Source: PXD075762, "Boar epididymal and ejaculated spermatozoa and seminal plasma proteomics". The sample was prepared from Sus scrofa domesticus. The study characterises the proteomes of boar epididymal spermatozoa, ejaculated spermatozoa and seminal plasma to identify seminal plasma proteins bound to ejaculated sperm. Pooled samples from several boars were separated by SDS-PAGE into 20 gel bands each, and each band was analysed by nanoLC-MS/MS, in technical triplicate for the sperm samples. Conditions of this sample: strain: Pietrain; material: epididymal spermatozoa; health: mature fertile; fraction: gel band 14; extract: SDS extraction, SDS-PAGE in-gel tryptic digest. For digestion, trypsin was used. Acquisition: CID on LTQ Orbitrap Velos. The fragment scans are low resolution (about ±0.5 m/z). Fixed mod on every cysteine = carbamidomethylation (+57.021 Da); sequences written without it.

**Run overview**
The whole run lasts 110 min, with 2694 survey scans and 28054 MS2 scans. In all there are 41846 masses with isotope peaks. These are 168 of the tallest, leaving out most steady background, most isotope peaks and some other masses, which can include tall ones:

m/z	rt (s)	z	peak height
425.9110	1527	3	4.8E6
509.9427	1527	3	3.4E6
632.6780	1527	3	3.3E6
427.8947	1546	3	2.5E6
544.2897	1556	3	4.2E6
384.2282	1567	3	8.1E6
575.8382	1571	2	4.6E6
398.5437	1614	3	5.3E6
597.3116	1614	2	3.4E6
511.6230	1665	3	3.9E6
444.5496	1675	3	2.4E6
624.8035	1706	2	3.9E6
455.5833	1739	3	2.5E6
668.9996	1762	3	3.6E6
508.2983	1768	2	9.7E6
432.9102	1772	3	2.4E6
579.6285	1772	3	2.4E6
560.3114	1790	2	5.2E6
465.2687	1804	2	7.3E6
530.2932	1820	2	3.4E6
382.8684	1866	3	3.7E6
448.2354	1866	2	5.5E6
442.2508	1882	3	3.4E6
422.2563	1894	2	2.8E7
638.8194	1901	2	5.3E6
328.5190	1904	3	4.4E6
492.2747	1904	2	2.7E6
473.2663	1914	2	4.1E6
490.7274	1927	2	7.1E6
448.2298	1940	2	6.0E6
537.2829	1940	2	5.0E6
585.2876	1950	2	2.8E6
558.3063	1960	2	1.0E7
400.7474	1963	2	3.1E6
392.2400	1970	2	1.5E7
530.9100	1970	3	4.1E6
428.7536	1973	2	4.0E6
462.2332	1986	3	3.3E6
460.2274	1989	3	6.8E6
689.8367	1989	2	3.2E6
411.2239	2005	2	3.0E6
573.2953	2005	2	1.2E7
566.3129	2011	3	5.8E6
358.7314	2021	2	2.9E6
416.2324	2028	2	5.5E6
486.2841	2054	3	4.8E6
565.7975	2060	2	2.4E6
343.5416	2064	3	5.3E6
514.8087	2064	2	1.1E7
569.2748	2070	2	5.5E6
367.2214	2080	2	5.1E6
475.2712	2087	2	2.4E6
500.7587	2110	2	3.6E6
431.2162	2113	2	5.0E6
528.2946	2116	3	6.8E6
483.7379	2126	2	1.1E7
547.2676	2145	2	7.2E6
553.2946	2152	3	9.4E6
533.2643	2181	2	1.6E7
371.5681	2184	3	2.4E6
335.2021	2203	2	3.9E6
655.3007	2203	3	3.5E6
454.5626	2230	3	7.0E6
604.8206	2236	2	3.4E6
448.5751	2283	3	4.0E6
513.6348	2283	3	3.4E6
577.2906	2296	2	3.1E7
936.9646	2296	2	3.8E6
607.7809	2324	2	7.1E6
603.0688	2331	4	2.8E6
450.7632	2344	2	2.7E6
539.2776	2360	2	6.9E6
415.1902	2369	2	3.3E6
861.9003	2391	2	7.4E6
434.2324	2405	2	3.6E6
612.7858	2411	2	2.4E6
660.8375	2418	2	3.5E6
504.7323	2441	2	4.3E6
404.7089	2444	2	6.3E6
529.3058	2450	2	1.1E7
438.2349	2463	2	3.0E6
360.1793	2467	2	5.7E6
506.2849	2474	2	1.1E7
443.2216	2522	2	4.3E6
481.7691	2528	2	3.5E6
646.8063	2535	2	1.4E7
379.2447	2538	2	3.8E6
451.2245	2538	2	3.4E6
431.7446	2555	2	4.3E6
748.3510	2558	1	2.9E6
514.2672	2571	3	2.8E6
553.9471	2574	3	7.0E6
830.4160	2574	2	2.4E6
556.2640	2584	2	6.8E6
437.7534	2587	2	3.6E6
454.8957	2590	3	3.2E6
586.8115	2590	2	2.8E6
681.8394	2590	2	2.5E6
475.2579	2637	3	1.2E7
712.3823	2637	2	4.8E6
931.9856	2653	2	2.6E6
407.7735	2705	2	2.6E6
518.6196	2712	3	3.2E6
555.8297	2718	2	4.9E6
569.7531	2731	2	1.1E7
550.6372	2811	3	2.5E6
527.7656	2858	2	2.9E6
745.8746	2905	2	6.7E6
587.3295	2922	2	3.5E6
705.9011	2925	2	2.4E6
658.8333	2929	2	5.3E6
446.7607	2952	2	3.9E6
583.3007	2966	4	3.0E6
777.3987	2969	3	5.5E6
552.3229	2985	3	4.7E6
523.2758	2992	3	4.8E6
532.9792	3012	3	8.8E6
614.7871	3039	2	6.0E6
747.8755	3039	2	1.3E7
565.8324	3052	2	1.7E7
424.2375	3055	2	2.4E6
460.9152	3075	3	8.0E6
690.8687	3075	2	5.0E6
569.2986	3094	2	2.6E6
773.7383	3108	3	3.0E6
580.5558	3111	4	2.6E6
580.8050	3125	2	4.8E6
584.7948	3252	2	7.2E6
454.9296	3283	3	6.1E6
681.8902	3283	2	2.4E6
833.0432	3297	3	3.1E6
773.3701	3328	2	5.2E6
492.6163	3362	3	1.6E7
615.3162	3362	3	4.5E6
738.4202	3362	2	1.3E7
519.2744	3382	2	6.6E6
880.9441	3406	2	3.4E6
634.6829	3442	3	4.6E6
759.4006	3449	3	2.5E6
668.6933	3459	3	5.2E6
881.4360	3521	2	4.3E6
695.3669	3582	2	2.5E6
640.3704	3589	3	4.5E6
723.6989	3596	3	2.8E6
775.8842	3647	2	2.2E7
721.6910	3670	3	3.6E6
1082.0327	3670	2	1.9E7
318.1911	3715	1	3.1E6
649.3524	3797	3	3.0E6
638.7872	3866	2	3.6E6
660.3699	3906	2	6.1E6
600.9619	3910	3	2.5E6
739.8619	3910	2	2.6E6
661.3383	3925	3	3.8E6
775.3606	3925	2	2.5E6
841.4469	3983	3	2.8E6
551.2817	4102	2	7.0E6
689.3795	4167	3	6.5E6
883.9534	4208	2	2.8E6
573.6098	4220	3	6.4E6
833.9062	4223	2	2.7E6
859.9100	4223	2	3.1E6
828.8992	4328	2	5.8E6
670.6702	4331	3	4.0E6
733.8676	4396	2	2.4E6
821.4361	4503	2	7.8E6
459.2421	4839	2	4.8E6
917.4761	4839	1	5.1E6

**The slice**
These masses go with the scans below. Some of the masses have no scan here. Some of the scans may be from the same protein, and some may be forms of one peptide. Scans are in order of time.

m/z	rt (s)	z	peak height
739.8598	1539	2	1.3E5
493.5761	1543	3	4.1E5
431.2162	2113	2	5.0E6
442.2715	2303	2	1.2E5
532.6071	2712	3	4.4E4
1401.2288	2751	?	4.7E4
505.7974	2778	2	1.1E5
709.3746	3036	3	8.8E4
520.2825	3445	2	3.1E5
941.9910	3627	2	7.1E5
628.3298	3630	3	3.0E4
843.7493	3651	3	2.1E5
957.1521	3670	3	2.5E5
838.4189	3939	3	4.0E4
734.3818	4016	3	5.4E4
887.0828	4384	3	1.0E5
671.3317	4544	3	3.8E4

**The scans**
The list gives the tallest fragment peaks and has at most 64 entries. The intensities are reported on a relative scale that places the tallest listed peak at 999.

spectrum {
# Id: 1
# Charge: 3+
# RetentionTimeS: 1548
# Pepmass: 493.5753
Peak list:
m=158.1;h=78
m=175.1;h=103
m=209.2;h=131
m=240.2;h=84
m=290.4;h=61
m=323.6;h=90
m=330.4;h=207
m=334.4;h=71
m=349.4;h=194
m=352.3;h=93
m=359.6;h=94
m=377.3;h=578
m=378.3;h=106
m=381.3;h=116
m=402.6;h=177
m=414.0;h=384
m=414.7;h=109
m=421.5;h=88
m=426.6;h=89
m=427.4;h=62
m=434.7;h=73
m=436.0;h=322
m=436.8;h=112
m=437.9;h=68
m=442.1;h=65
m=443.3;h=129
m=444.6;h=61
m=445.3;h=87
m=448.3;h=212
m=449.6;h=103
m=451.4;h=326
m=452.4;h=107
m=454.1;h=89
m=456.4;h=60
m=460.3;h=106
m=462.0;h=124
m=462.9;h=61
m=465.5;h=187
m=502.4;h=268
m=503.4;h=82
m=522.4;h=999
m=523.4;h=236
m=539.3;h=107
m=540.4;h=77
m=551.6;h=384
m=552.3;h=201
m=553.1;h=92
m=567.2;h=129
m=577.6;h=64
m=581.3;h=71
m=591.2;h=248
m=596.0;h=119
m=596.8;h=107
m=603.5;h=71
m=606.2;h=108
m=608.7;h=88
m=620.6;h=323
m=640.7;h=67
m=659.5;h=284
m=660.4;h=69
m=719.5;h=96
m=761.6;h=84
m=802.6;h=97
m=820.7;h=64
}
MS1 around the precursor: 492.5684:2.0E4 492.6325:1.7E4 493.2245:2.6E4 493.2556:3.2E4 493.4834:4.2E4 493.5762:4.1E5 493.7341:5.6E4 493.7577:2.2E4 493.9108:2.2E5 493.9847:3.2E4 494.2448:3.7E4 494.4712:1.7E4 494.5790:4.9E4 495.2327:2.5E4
Annotation: 522.4 y4 | 377.3 b3 | 414.0 y10^3 | 551.6 y9^2 | 451.4 y3 | 620.6 y10^2 | 659.5 y5 | 502.4 y8^2 | 591.2 b5 | 523.4 y4 13C | 448.3 a4 | 330.4 y5^2 | 452.4 y3 13C | 378.3 b3 13C | 175.1 y1 | 719.5 b6 | 240.2 b2 | 660.4 y5 13C
Possible peptides:
1. [Gln->pyro-Glu]-QQHVDQTHAYIR (prob. 99%)
Source protein: Transmembrane protein 202 (A0A8D1WHP6)

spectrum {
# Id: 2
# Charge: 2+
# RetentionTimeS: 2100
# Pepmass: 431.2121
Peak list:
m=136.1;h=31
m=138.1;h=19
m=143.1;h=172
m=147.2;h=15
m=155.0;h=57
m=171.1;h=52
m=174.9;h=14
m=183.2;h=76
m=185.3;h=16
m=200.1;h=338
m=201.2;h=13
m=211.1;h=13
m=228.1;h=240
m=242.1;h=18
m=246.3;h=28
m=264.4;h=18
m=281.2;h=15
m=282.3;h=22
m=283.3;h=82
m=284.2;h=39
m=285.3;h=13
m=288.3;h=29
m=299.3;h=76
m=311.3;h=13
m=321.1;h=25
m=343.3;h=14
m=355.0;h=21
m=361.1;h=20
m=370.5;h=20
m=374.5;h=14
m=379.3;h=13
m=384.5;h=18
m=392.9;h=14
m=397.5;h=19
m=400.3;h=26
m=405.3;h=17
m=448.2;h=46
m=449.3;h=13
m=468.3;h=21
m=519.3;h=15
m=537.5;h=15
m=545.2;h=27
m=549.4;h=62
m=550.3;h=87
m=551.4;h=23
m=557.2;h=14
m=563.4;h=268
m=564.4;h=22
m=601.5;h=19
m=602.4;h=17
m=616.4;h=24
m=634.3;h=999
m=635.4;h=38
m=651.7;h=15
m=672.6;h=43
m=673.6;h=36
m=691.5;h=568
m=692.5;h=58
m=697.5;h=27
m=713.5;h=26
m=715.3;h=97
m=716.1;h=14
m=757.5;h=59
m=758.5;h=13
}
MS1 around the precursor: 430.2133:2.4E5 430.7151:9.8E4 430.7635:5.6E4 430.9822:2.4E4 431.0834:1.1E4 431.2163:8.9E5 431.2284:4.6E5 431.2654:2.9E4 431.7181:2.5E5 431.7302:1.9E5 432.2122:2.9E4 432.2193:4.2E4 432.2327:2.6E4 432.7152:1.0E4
Annotation: -
Possible peptides: no peptide assigned

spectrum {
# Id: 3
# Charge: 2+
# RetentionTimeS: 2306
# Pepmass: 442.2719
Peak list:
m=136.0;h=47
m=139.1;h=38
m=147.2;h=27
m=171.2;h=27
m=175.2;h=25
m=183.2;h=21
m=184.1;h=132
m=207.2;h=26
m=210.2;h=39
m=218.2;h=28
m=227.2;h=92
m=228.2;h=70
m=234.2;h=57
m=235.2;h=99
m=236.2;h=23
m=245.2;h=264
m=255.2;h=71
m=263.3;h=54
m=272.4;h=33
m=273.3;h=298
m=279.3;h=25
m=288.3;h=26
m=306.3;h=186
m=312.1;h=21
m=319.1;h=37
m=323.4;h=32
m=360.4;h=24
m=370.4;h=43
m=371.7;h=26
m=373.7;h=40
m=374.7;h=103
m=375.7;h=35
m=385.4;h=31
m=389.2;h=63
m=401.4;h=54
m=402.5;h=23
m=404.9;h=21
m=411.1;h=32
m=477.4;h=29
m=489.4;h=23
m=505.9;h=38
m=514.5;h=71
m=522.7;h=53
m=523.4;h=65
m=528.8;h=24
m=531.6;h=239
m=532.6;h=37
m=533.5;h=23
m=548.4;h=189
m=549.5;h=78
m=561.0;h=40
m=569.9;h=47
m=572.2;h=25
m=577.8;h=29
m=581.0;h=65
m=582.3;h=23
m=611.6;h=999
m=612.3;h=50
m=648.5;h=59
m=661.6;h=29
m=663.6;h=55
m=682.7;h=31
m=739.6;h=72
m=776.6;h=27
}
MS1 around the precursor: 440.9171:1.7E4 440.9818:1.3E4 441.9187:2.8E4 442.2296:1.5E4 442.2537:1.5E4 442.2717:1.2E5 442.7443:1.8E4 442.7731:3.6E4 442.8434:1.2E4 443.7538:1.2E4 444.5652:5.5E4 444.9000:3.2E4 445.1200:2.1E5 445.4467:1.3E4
Annotation: 611.6 y5 | 273.3 b4 | 245.2 a4 | 306.3 y5^2 | 184.1 b3-H2O | 739.6 y7 | 255.2 b4-H2O | 514.5 y4 | 401.4 y3 | 682.7 y6 | 288.3 y2 | 175.2 y1
Possible peptides:
1. GSGAPILLR (prob. 99%)
Source protein: Persulfide dioxygenase ETHE1, mitochondrial (A0A480KNE9)

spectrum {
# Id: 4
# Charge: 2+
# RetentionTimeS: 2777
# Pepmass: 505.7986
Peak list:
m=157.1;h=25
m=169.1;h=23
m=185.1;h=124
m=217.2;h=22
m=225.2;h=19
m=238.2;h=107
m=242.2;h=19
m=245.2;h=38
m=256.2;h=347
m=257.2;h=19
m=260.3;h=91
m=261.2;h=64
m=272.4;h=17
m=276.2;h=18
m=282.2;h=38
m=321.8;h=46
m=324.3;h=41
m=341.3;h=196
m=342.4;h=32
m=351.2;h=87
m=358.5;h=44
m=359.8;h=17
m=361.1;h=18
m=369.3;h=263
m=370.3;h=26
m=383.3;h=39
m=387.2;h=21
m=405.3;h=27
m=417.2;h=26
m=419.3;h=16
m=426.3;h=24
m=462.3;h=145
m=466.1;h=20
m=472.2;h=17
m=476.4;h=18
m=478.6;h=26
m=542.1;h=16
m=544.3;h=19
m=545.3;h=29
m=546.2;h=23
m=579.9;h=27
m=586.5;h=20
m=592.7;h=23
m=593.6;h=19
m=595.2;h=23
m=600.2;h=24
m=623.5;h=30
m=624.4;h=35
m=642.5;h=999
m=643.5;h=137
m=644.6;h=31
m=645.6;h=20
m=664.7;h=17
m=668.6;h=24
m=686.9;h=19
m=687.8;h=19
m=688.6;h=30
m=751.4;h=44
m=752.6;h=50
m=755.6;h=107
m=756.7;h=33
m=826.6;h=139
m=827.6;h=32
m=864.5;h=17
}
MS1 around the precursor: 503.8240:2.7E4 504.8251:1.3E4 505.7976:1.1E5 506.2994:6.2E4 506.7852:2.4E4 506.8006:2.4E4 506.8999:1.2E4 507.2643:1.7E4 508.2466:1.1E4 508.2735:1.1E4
Annotation: -
Possible peptides: no peptide assigned

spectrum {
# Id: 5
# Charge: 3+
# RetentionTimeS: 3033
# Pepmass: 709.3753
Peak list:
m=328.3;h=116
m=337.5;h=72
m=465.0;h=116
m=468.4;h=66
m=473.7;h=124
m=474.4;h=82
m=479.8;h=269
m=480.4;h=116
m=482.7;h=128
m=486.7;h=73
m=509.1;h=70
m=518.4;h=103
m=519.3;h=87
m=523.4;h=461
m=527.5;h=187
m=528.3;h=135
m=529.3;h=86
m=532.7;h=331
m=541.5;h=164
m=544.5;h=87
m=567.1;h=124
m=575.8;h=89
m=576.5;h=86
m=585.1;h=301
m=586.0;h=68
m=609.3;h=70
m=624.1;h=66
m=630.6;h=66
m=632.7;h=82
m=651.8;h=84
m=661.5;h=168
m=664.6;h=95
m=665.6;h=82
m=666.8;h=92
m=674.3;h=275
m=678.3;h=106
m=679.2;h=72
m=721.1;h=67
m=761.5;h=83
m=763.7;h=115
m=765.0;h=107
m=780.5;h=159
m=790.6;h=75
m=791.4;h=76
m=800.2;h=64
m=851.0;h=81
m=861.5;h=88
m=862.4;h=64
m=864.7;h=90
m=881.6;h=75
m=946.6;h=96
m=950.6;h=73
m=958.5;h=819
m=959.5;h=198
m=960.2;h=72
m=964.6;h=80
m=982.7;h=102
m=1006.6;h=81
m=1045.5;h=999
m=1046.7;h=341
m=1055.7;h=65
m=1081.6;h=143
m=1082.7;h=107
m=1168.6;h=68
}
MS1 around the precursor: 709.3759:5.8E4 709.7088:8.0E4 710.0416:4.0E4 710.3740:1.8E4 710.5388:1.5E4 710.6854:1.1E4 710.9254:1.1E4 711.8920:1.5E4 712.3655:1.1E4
Annotation: 1045.5 y9 | 958.5 y8 | 523.4 y9^2 | 1046.7 y9 13C | 532.7 b11-H2O^2 | 585.1 b12^2 | 479.8 y8^2 | 959.5 y8 13C | 527.5 b5 | 661.5 y5 | 541.5 b11^2 | 780.5 b8 | 1081.6 b11 | 1082.7 b11 13C | 982.7 b10 | 861.5 y7 | 964.6 b10-H2O | 790.6 y6 | 881.6 b9 | 1168.6 b12
Possible peptides:
1. SRLGIGPVTTVSPAEDEELR (prob. 90%)
Source protein: Transmembrane protein 202 (A0A8D1WHP6)

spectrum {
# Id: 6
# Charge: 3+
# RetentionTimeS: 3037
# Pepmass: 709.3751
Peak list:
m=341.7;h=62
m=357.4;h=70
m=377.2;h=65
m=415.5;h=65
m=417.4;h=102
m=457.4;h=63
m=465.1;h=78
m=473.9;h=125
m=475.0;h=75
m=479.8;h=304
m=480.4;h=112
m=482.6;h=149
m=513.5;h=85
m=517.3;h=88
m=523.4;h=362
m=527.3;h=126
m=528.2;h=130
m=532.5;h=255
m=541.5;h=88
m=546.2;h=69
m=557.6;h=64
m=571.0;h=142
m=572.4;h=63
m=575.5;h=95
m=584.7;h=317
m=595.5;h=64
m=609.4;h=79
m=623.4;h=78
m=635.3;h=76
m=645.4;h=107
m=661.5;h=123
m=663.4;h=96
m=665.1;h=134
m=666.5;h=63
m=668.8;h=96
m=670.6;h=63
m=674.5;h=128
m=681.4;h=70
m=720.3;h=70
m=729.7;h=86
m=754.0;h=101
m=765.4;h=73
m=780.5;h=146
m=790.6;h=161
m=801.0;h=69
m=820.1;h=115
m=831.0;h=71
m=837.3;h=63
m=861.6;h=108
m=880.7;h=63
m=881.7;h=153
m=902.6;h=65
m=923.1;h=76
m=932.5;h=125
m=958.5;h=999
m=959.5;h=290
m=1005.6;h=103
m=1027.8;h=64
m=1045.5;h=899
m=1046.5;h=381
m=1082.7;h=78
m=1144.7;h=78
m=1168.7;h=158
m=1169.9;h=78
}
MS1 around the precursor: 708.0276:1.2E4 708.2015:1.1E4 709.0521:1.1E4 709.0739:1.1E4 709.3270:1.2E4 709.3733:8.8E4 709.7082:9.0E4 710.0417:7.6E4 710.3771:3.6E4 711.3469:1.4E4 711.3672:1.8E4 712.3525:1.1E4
The same precursor as scan 5 and at about the same time. Shared peaks include scan 5's b12, y5, y6, y7, y8, y8^2, y9 and y9^2.
Annotation: 958.5 y8 | 1045.5 y9 | 1046.5 y9 13C | 523.4 y9^2 | 584.7 b6 or b12^2 | 479.8 y8^2 | 959.5 y8 13C | 532.5 b11-H2O^2 | 790.6 y6 | 1168.7 b12 | 881.7 b9 | 780.5 b8 | 665.1 y12-H2O^2 | 527.3 b5 | 661.5 y5 | 861.6 y7 | 417.4 y3 | 663.4 b7-H2O | 541.5 b11^2 | 1144.7 y10 | 1169.9 b12 13C | 623.4 y11^2 | 681.4 b7 | 357.4 b3 | 546.2 y4
Possible peptides:
1. SRLGIGPVTTVSPAEDEELR (prob. 99%)
Source protein: Transmembrane protein 202 (A0A8D1WHP6)

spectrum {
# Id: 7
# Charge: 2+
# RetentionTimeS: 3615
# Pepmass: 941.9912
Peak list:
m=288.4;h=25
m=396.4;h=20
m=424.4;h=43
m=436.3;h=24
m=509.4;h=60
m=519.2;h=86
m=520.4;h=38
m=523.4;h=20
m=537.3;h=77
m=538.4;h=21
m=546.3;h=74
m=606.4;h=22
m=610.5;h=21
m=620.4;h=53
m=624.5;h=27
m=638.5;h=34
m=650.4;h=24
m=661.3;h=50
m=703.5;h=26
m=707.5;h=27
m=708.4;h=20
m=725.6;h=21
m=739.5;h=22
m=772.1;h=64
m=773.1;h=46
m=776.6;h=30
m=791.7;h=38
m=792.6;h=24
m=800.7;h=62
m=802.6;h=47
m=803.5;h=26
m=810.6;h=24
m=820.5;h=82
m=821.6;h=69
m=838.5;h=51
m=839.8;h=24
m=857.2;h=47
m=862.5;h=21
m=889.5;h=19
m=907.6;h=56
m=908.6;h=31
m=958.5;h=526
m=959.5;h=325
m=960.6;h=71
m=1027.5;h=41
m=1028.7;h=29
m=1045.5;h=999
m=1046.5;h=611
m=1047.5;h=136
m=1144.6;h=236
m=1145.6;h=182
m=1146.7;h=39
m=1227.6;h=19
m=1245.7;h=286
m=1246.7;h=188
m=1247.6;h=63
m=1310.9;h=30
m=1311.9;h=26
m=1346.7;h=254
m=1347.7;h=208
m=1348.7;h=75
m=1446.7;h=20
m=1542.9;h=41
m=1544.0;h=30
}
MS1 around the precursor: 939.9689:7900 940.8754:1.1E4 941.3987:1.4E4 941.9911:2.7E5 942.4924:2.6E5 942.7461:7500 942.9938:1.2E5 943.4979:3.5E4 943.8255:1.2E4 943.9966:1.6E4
Relative to scan 6, the neutral mass is about 243.14 Da lighter. Shared peaks include scan 6's y4, y5, y8, y9 and y10. Moved by the same mass: that scan's b8 to 537.3 (b6 here), b9 to 638.5 (b7 here).
Annotation: 1045.5 y9 | 1046.5 y9 13C | 958.5 y8 | 959.5 y8 13C | 1245.7 y11 | 1346.7 y12 | 1144.6 y10 | 1347.7 y12 13C | 1246.7 y11 13C | 1145.6 y10 13C | 519.2 b6-H2O | 820.5 b9-H2O | 537.3 b6 | 546.3 y4 | 509.4 a6 | 907.6 b10-H2O | 620.4 b7-H2O | 838.5 b9 | 661.3 y5 | 857.2 y16^2 | 1027.5 y9-H2O | 1542.9 y14 | 638.5 b7 | 908.6 b10-H2O 13C | 1544.0 y14 13C | 288.4 y2 | 810.6 a9 | 739.5 b8 | 610.5 a7 | 538.4 b6 13C | 1227.6 y11-H2O
Possible peptides:
1. LGIGPVTTVSPAEDEELR (prob. 99%)
Source protein: Transmembrane protein 202 (A0A8D1WHP6)

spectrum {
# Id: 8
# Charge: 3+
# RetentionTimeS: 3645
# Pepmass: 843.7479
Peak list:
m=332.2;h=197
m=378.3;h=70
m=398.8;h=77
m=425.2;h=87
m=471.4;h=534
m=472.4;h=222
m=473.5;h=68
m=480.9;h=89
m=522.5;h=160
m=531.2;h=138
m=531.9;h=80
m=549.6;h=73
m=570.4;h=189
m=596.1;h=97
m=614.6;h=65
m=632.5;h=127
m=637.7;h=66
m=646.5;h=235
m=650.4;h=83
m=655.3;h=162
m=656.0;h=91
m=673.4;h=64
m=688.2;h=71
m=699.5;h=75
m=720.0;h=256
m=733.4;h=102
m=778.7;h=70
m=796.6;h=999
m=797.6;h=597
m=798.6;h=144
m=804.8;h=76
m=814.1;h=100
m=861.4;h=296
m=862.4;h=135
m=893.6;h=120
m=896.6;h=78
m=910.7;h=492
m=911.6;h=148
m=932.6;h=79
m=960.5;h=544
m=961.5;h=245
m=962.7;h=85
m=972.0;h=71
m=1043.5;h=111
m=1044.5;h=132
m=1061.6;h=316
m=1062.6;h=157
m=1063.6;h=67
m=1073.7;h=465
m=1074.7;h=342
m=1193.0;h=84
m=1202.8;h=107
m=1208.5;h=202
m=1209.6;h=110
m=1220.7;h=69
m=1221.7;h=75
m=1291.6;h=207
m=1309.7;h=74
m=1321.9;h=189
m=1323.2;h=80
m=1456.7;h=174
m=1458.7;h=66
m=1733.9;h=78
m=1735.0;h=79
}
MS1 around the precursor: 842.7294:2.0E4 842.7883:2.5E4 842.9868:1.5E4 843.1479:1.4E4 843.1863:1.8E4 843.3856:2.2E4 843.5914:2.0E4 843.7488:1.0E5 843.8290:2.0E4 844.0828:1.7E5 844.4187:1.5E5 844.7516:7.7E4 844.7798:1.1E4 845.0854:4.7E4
Annotation: 796.6 y7 | 797.6 y7 13C | 960.5 b7 | 471.4 y4 | 910.7 y8 | 1073.7 y9 | 1074.7 y9 13C | 1061.6 b8 | 861.4 b6 | 720.0 b11-H2O^2 | 961.5 b7 13C | 646.5 b10-H2O^2 | 472.4 y4 13C | 1291.6 b10-H2O | 1208.5 b9 | 1321.9 y11 | 570.4 y5 | 1456.7 b11 | 655.3 b10^2 | 1062.6 b8 13C | 911.6 y8 13C | 531.2 b8^2 | 862.4 b6 13C | 1044.5 b8-NH3 | 893.6 y8-NH3 | 1043.5 b8-H2O | 1209.6 b9 13C | 1202.8 y10-H2O | 733.4 b5 | 480.9 b7^2 | 932.6 a7 | 1735.0 b13 13C | 1733.9 b13 | 398.8 y7^2 | 699.5 y6 | 1309.7 b10 | 778.7 y7-H2O | 1220.7 y10
Possible peptides:
1. [Acetyl]-M[Oxidation]EREEQVTFTFYNPEVPKVK (prob. 99%)
Source protein: Transmembrane protein 202 (A0A8D1WHP6)

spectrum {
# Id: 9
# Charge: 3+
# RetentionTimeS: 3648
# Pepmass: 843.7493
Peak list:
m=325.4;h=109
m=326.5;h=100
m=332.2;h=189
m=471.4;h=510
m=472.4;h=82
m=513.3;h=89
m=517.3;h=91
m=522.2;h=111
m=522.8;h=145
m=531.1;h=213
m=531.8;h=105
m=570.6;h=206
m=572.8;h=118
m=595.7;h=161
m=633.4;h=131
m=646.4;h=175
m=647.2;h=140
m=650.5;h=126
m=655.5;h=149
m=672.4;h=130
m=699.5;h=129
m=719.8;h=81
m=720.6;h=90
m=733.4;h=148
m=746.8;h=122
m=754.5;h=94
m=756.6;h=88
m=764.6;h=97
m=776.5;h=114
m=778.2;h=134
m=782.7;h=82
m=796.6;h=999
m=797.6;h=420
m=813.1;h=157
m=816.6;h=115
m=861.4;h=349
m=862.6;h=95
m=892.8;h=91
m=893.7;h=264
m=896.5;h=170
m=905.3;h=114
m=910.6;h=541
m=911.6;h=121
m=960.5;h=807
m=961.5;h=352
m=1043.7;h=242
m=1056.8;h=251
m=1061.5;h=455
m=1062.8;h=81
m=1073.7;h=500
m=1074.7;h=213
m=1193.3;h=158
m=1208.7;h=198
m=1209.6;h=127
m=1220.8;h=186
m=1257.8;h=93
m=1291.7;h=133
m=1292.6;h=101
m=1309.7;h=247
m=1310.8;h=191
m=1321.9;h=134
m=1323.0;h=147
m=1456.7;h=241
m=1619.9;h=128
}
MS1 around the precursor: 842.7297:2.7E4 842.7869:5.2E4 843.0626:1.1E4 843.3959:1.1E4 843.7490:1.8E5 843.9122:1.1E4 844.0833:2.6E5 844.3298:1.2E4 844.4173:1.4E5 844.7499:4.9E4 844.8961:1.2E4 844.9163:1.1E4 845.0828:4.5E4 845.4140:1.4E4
Same precursor as scan 8 and at about the same time. The peaks in common include that scan's y4, y5, y6, y7, y8, y9, y10 and y11.
Annotation: 796.6 y7 | 960.5 b7 | 910.6 y8 | 471.4 y4 | 1073.7 y9 | 1061.5 b8 | 797.6 y7 13C | 961.5 b7 13C | 861.4 b6 | 1309.7 b10 | 1456.7 b11 | 1074.7 y9 13C | 570.6 y5 | 1208.7 b9 | 1310.8 b10 13C | 1220.8 y10 | 646.4 b10-H2O^2 | 655.5 b10^2 | 733.4 b5 | 1321.9 y11 | 699.5 y6 | 1619.9 b12 | 1209.6 b9 13C | 911.6 y8 13C | 776.5 y13-H2O^2 | 862.6 b6 13C | 472.4 y4 13C
Possible peptides:
1. [Acetyl]-M[Oxidation]EREEQVTFTFYNPEVPKVK (prob. 99%)
Source protein: Transmembrane protein 202 (A0A8D1WHP6)

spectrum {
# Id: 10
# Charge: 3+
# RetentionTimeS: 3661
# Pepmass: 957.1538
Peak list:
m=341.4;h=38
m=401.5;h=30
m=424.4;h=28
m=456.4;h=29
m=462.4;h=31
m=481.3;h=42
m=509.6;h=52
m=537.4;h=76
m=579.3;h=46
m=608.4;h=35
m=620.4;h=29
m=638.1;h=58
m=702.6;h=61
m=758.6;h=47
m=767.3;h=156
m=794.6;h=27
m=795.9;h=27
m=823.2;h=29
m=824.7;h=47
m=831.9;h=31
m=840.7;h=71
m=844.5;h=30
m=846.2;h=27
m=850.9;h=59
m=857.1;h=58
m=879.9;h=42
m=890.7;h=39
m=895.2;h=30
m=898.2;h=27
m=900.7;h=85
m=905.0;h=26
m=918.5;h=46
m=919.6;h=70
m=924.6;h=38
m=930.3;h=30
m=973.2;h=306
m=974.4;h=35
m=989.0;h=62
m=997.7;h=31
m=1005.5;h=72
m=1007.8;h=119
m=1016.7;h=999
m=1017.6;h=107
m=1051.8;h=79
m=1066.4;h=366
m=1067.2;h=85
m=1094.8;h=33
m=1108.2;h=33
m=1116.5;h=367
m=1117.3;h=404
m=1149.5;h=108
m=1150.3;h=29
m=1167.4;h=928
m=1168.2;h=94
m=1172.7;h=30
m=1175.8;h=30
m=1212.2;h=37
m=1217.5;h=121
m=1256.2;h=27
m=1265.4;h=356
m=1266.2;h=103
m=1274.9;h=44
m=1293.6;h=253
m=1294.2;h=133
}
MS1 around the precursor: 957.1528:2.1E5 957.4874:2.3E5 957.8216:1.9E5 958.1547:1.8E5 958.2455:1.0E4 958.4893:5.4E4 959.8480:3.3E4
Annotation: 1016.7 y18^2 | 1167.4 y21^2 | 1116.5 y20^2 | 1066.4 y19^2 | 1265.4 y23^2 | 973.2 y17^2 | 1293.6 y24^2 | 767.3 y13^2 | 1007.8 y18-H2O^2 or y18-NH3^2 | 900.7 y25^3 | 537.4 b6 | 1005.5 y9 | 824.7 y14^2 | 579.3 y5 | 918.5 y8 | 341.4 b4 | 620.4 b7-H2O
Possible peptides:
1. LGIGPVTTVSPAEDEELRSPIESTSER (prob. 99%)
Source protein: Transmembrane protein 202 (A0A8D1WHP6)

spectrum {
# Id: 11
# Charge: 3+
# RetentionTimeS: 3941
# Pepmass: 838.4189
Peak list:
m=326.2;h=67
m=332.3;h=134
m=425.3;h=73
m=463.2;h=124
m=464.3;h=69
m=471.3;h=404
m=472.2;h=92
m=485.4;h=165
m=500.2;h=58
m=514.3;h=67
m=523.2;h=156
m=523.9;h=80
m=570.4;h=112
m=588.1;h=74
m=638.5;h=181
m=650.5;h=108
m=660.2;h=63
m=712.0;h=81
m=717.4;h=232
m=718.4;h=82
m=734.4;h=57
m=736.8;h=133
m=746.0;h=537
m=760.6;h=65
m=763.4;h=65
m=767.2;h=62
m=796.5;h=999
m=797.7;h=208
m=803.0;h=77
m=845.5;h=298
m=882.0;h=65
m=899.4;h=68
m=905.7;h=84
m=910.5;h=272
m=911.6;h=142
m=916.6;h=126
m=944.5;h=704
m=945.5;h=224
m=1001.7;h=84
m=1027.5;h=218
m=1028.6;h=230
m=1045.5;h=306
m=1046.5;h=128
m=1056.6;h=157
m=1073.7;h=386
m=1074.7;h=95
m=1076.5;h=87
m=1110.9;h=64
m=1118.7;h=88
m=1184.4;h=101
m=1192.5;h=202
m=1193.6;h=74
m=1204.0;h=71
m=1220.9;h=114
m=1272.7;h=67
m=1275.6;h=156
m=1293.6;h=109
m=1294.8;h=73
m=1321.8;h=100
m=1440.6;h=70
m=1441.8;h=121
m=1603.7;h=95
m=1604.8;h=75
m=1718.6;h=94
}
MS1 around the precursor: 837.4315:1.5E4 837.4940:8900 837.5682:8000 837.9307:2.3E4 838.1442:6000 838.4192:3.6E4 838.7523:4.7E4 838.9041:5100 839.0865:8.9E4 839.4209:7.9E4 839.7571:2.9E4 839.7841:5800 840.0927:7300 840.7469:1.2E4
Relative to scan 8, the neutral mass is about 15.99 Da lighter. The peaks in common include that scan's y4, y5, y7, y8, y9 and y11. Shifted by that mass, divided by the ion's charge: that scan's b5 to 717.4, b6 to 845.5, b7 to 944.5, b8 to 1045.5, b8^2 to 523.2.
Annotation: 796.5 y7 | 944.5 b7 | 471.3 y4 | 1073.7 y9 | 1045.5 b8 | 845.5 b6 | 910.5 y8 | 717.4 b5 | 945.5 b7 13C | 1027.5 b8-H2O | 1192.5 b9 | 638.5 b10-H2O^2 | 1056.6 y9-NH3 | 523.2 b8^2 | 1275.6 b10-H2O | 911.6 y8 13C | 1046.5 b8 13C | 570.4 y5 | 1293.6 b10 | 1184.4 b19^2 | 1321.8 y11 | 1603.7 b12 | 1074.7 y9 13C | 472.2 y4 13C | 718.4 b5 13C | 712.0 b11-H2O^2 | 1604.8 b12 13C | 1193.6 b9 13C | 1294.8 b10 13C | 1440.6 b11
Possible peptides:
1. [Acetyl]-MEREEQVTFTFYNPEVPKVK (prob. 99%)
Source protein: Transmembrane protein 202 (A0A8D1WHP6)

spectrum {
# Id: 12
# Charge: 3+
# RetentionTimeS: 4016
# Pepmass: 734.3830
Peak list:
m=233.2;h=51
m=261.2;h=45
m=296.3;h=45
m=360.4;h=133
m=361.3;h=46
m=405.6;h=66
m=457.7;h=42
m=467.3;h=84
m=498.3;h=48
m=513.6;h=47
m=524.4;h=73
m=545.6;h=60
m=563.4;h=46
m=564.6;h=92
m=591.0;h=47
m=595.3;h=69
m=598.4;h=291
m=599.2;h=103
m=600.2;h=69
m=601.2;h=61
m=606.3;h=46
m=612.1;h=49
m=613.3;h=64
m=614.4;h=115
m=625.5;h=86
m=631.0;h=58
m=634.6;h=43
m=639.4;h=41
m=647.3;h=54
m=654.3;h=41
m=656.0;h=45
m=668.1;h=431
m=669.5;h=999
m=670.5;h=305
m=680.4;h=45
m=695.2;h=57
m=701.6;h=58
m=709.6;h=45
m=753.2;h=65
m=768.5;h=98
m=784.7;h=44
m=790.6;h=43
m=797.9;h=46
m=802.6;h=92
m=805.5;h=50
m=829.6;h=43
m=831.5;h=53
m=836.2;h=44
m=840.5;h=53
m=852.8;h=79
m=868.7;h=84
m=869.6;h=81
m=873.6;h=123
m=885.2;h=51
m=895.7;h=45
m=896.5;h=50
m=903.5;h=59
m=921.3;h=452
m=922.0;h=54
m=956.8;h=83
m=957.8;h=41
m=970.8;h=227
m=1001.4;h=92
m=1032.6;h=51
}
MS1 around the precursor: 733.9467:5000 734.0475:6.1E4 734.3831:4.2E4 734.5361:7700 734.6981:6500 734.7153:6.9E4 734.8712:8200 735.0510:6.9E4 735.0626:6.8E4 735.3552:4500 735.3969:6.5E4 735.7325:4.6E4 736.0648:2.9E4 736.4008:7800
Annotation: -
Possible peptides: no confident match

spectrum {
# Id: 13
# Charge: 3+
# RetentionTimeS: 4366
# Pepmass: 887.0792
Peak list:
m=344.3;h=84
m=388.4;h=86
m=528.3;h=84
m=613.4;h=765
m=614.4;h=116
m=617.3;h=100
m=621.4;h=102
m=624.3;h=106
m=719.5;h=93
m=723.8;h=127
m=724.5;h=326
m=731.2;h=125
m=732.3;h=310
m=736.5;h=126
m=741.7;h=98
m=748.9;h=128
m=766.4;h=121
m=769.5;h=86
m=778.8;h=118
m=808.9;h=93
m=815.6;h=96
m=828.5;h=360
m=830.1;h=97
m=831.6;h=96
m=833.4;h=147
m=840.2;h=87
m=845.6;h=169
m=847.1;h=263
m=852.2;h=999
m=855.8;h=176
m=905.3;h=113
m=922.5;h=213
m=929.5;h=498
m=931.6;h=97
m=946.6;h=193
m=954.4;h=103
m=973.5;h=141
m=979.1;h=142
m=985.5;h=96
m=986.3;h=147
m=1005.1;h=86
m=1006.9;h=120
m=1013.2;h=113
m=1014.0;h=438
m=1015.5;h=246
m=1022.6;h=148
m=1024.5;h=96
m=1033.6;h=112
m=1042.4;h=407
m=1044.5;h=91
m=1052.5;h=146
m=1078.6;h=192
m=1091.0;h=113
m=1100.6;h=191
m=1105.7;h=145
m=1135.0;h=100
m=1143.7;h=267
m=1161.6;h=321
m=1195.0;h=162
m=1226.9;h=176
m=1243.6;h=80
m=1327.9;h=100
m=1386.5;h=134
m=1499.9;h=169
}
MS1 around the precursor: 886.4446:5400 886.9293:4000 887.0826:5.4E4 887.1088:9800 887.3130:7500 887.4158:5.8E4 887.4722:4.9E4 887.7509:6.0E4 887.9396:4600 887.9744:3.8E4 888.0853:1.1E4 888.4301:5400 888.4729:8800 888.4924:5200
Annotation: 1042.4 y12-NH3 | 828.5 b16^2 | 1013.2 b20^2 | 1135.0 b23^2 | 830.1 y17^2 | 931.6 y10 | 985.5 y11-NH3
Possible peptides:
1. AGRVCEDGGPGECRPGAAARGEGAGSR picked at isotope +2 (prob. 45%)
Source protein: Vesicle-fusing ATPase (NSF, A0A8D0MBL6), if the peptide is right

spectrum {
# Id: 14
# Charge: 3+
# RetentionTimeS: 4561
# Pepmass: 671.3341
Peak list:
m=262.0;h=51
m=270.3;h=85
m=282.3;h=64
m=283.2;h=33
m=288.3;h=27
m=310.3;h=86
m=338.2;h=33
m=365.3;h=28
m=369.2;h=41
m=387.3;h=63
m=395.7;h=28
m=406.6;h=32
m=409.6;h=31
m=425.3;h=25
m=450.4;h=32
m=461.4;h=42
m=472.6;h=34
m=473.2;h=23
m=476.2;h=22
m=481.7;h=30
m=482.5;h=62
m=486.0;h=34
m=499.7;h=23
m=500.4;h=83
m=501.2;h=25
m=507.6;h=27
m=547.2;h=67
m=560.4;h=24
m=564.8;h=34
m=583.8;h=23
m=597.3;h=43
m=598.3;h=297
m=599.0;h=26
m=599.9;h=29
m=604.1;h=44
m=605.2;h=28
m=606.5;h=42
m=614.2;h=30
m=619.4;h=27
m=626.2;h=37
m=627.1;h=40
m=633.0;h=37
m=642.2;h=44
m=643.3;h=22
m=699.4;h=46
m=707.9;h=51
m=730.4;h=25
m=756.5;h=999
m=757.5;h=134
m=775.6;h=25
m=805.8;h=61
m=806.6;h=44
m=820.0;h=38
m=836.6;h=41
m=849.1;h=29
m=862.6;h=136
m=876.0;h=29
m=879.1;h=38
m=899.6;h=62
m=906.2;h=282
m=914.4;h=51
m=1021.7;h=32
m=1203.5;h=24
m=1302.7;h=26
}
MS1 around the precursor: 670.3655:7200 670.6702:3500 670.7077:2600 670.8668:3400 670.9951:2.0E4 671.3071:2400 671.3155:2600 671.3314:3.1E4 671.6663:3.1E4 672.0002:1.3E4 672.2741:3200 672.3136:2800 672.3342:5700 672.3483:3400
Annotation: -
Possible peptides: unassigned

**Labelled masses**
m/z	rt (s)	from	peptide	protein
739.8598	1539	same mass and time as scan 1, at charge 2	[Gln->pyro-Glu]-QQHVDQTHAYIR	Transmembrane protein 202 (A0A8D1WHP6)
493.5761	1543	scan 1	[Gln->pyro-Glu]-QQHVDQTHAYIR	Transmembrane protein 202 (A0A8D1WHP6)
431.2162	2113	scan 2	unknown	-
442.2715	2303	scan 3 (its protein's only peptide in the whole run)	GSGAPILLR	Persulfide dioxygenase ETHE1, mitochondrial (A0A480KNE9) (rests on one peptide)
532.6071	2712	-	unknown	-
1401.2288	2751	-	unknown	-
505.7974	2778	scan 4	unknown	-
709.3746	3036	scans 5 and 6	SRLGIGPVTTVSPAEDEELR	Transmembrane protein 202 (A0A8D1WHP6)
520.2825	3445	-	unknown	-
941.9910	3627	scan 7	LGIGPVTTVSPAEDEELR	Transmembrane protein 202 (A0A8D1WHP6)
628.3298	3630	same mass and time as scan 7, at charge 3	LGIGPVTTVSPAEDEELR	Transmembrane protein 202 (A0A8D1WHP6)
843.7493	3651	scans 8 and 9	[Acetyl]-M[Oxidation]EREEQVTFTFYNPEVPKVK	Transmembrane protein 202 (A0A8D1WHP6)
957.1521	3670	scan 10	LGIGPVTTVSPAEDEELRSPIESTSER	Transmembrane protein 202 (A0A8D1WHP6)
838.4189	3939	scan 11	[Acetyl]-MEREEQVTFTFYNPEVPKVK	Transmembrane protein 202 (A0A8D1WHP6)
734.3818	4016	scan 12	unknown	-
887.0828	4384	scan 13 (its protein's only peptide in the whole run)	AGRVCEDGGPGECRPGAAARGEGAGSR picked at isotope +2 (only a guess)	NSF, if the peptide is right (rests on one peptide)
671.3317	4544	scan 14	unknown	-

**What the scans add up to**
- Scans 1, 5, 6, 7, 8, 9, 10 and 11: 5 peptides of Transmembrane protein 202 (A0A8D1WHP6). These scans cover residues 1-20, 46-57 and 234-262 of its 273 residues.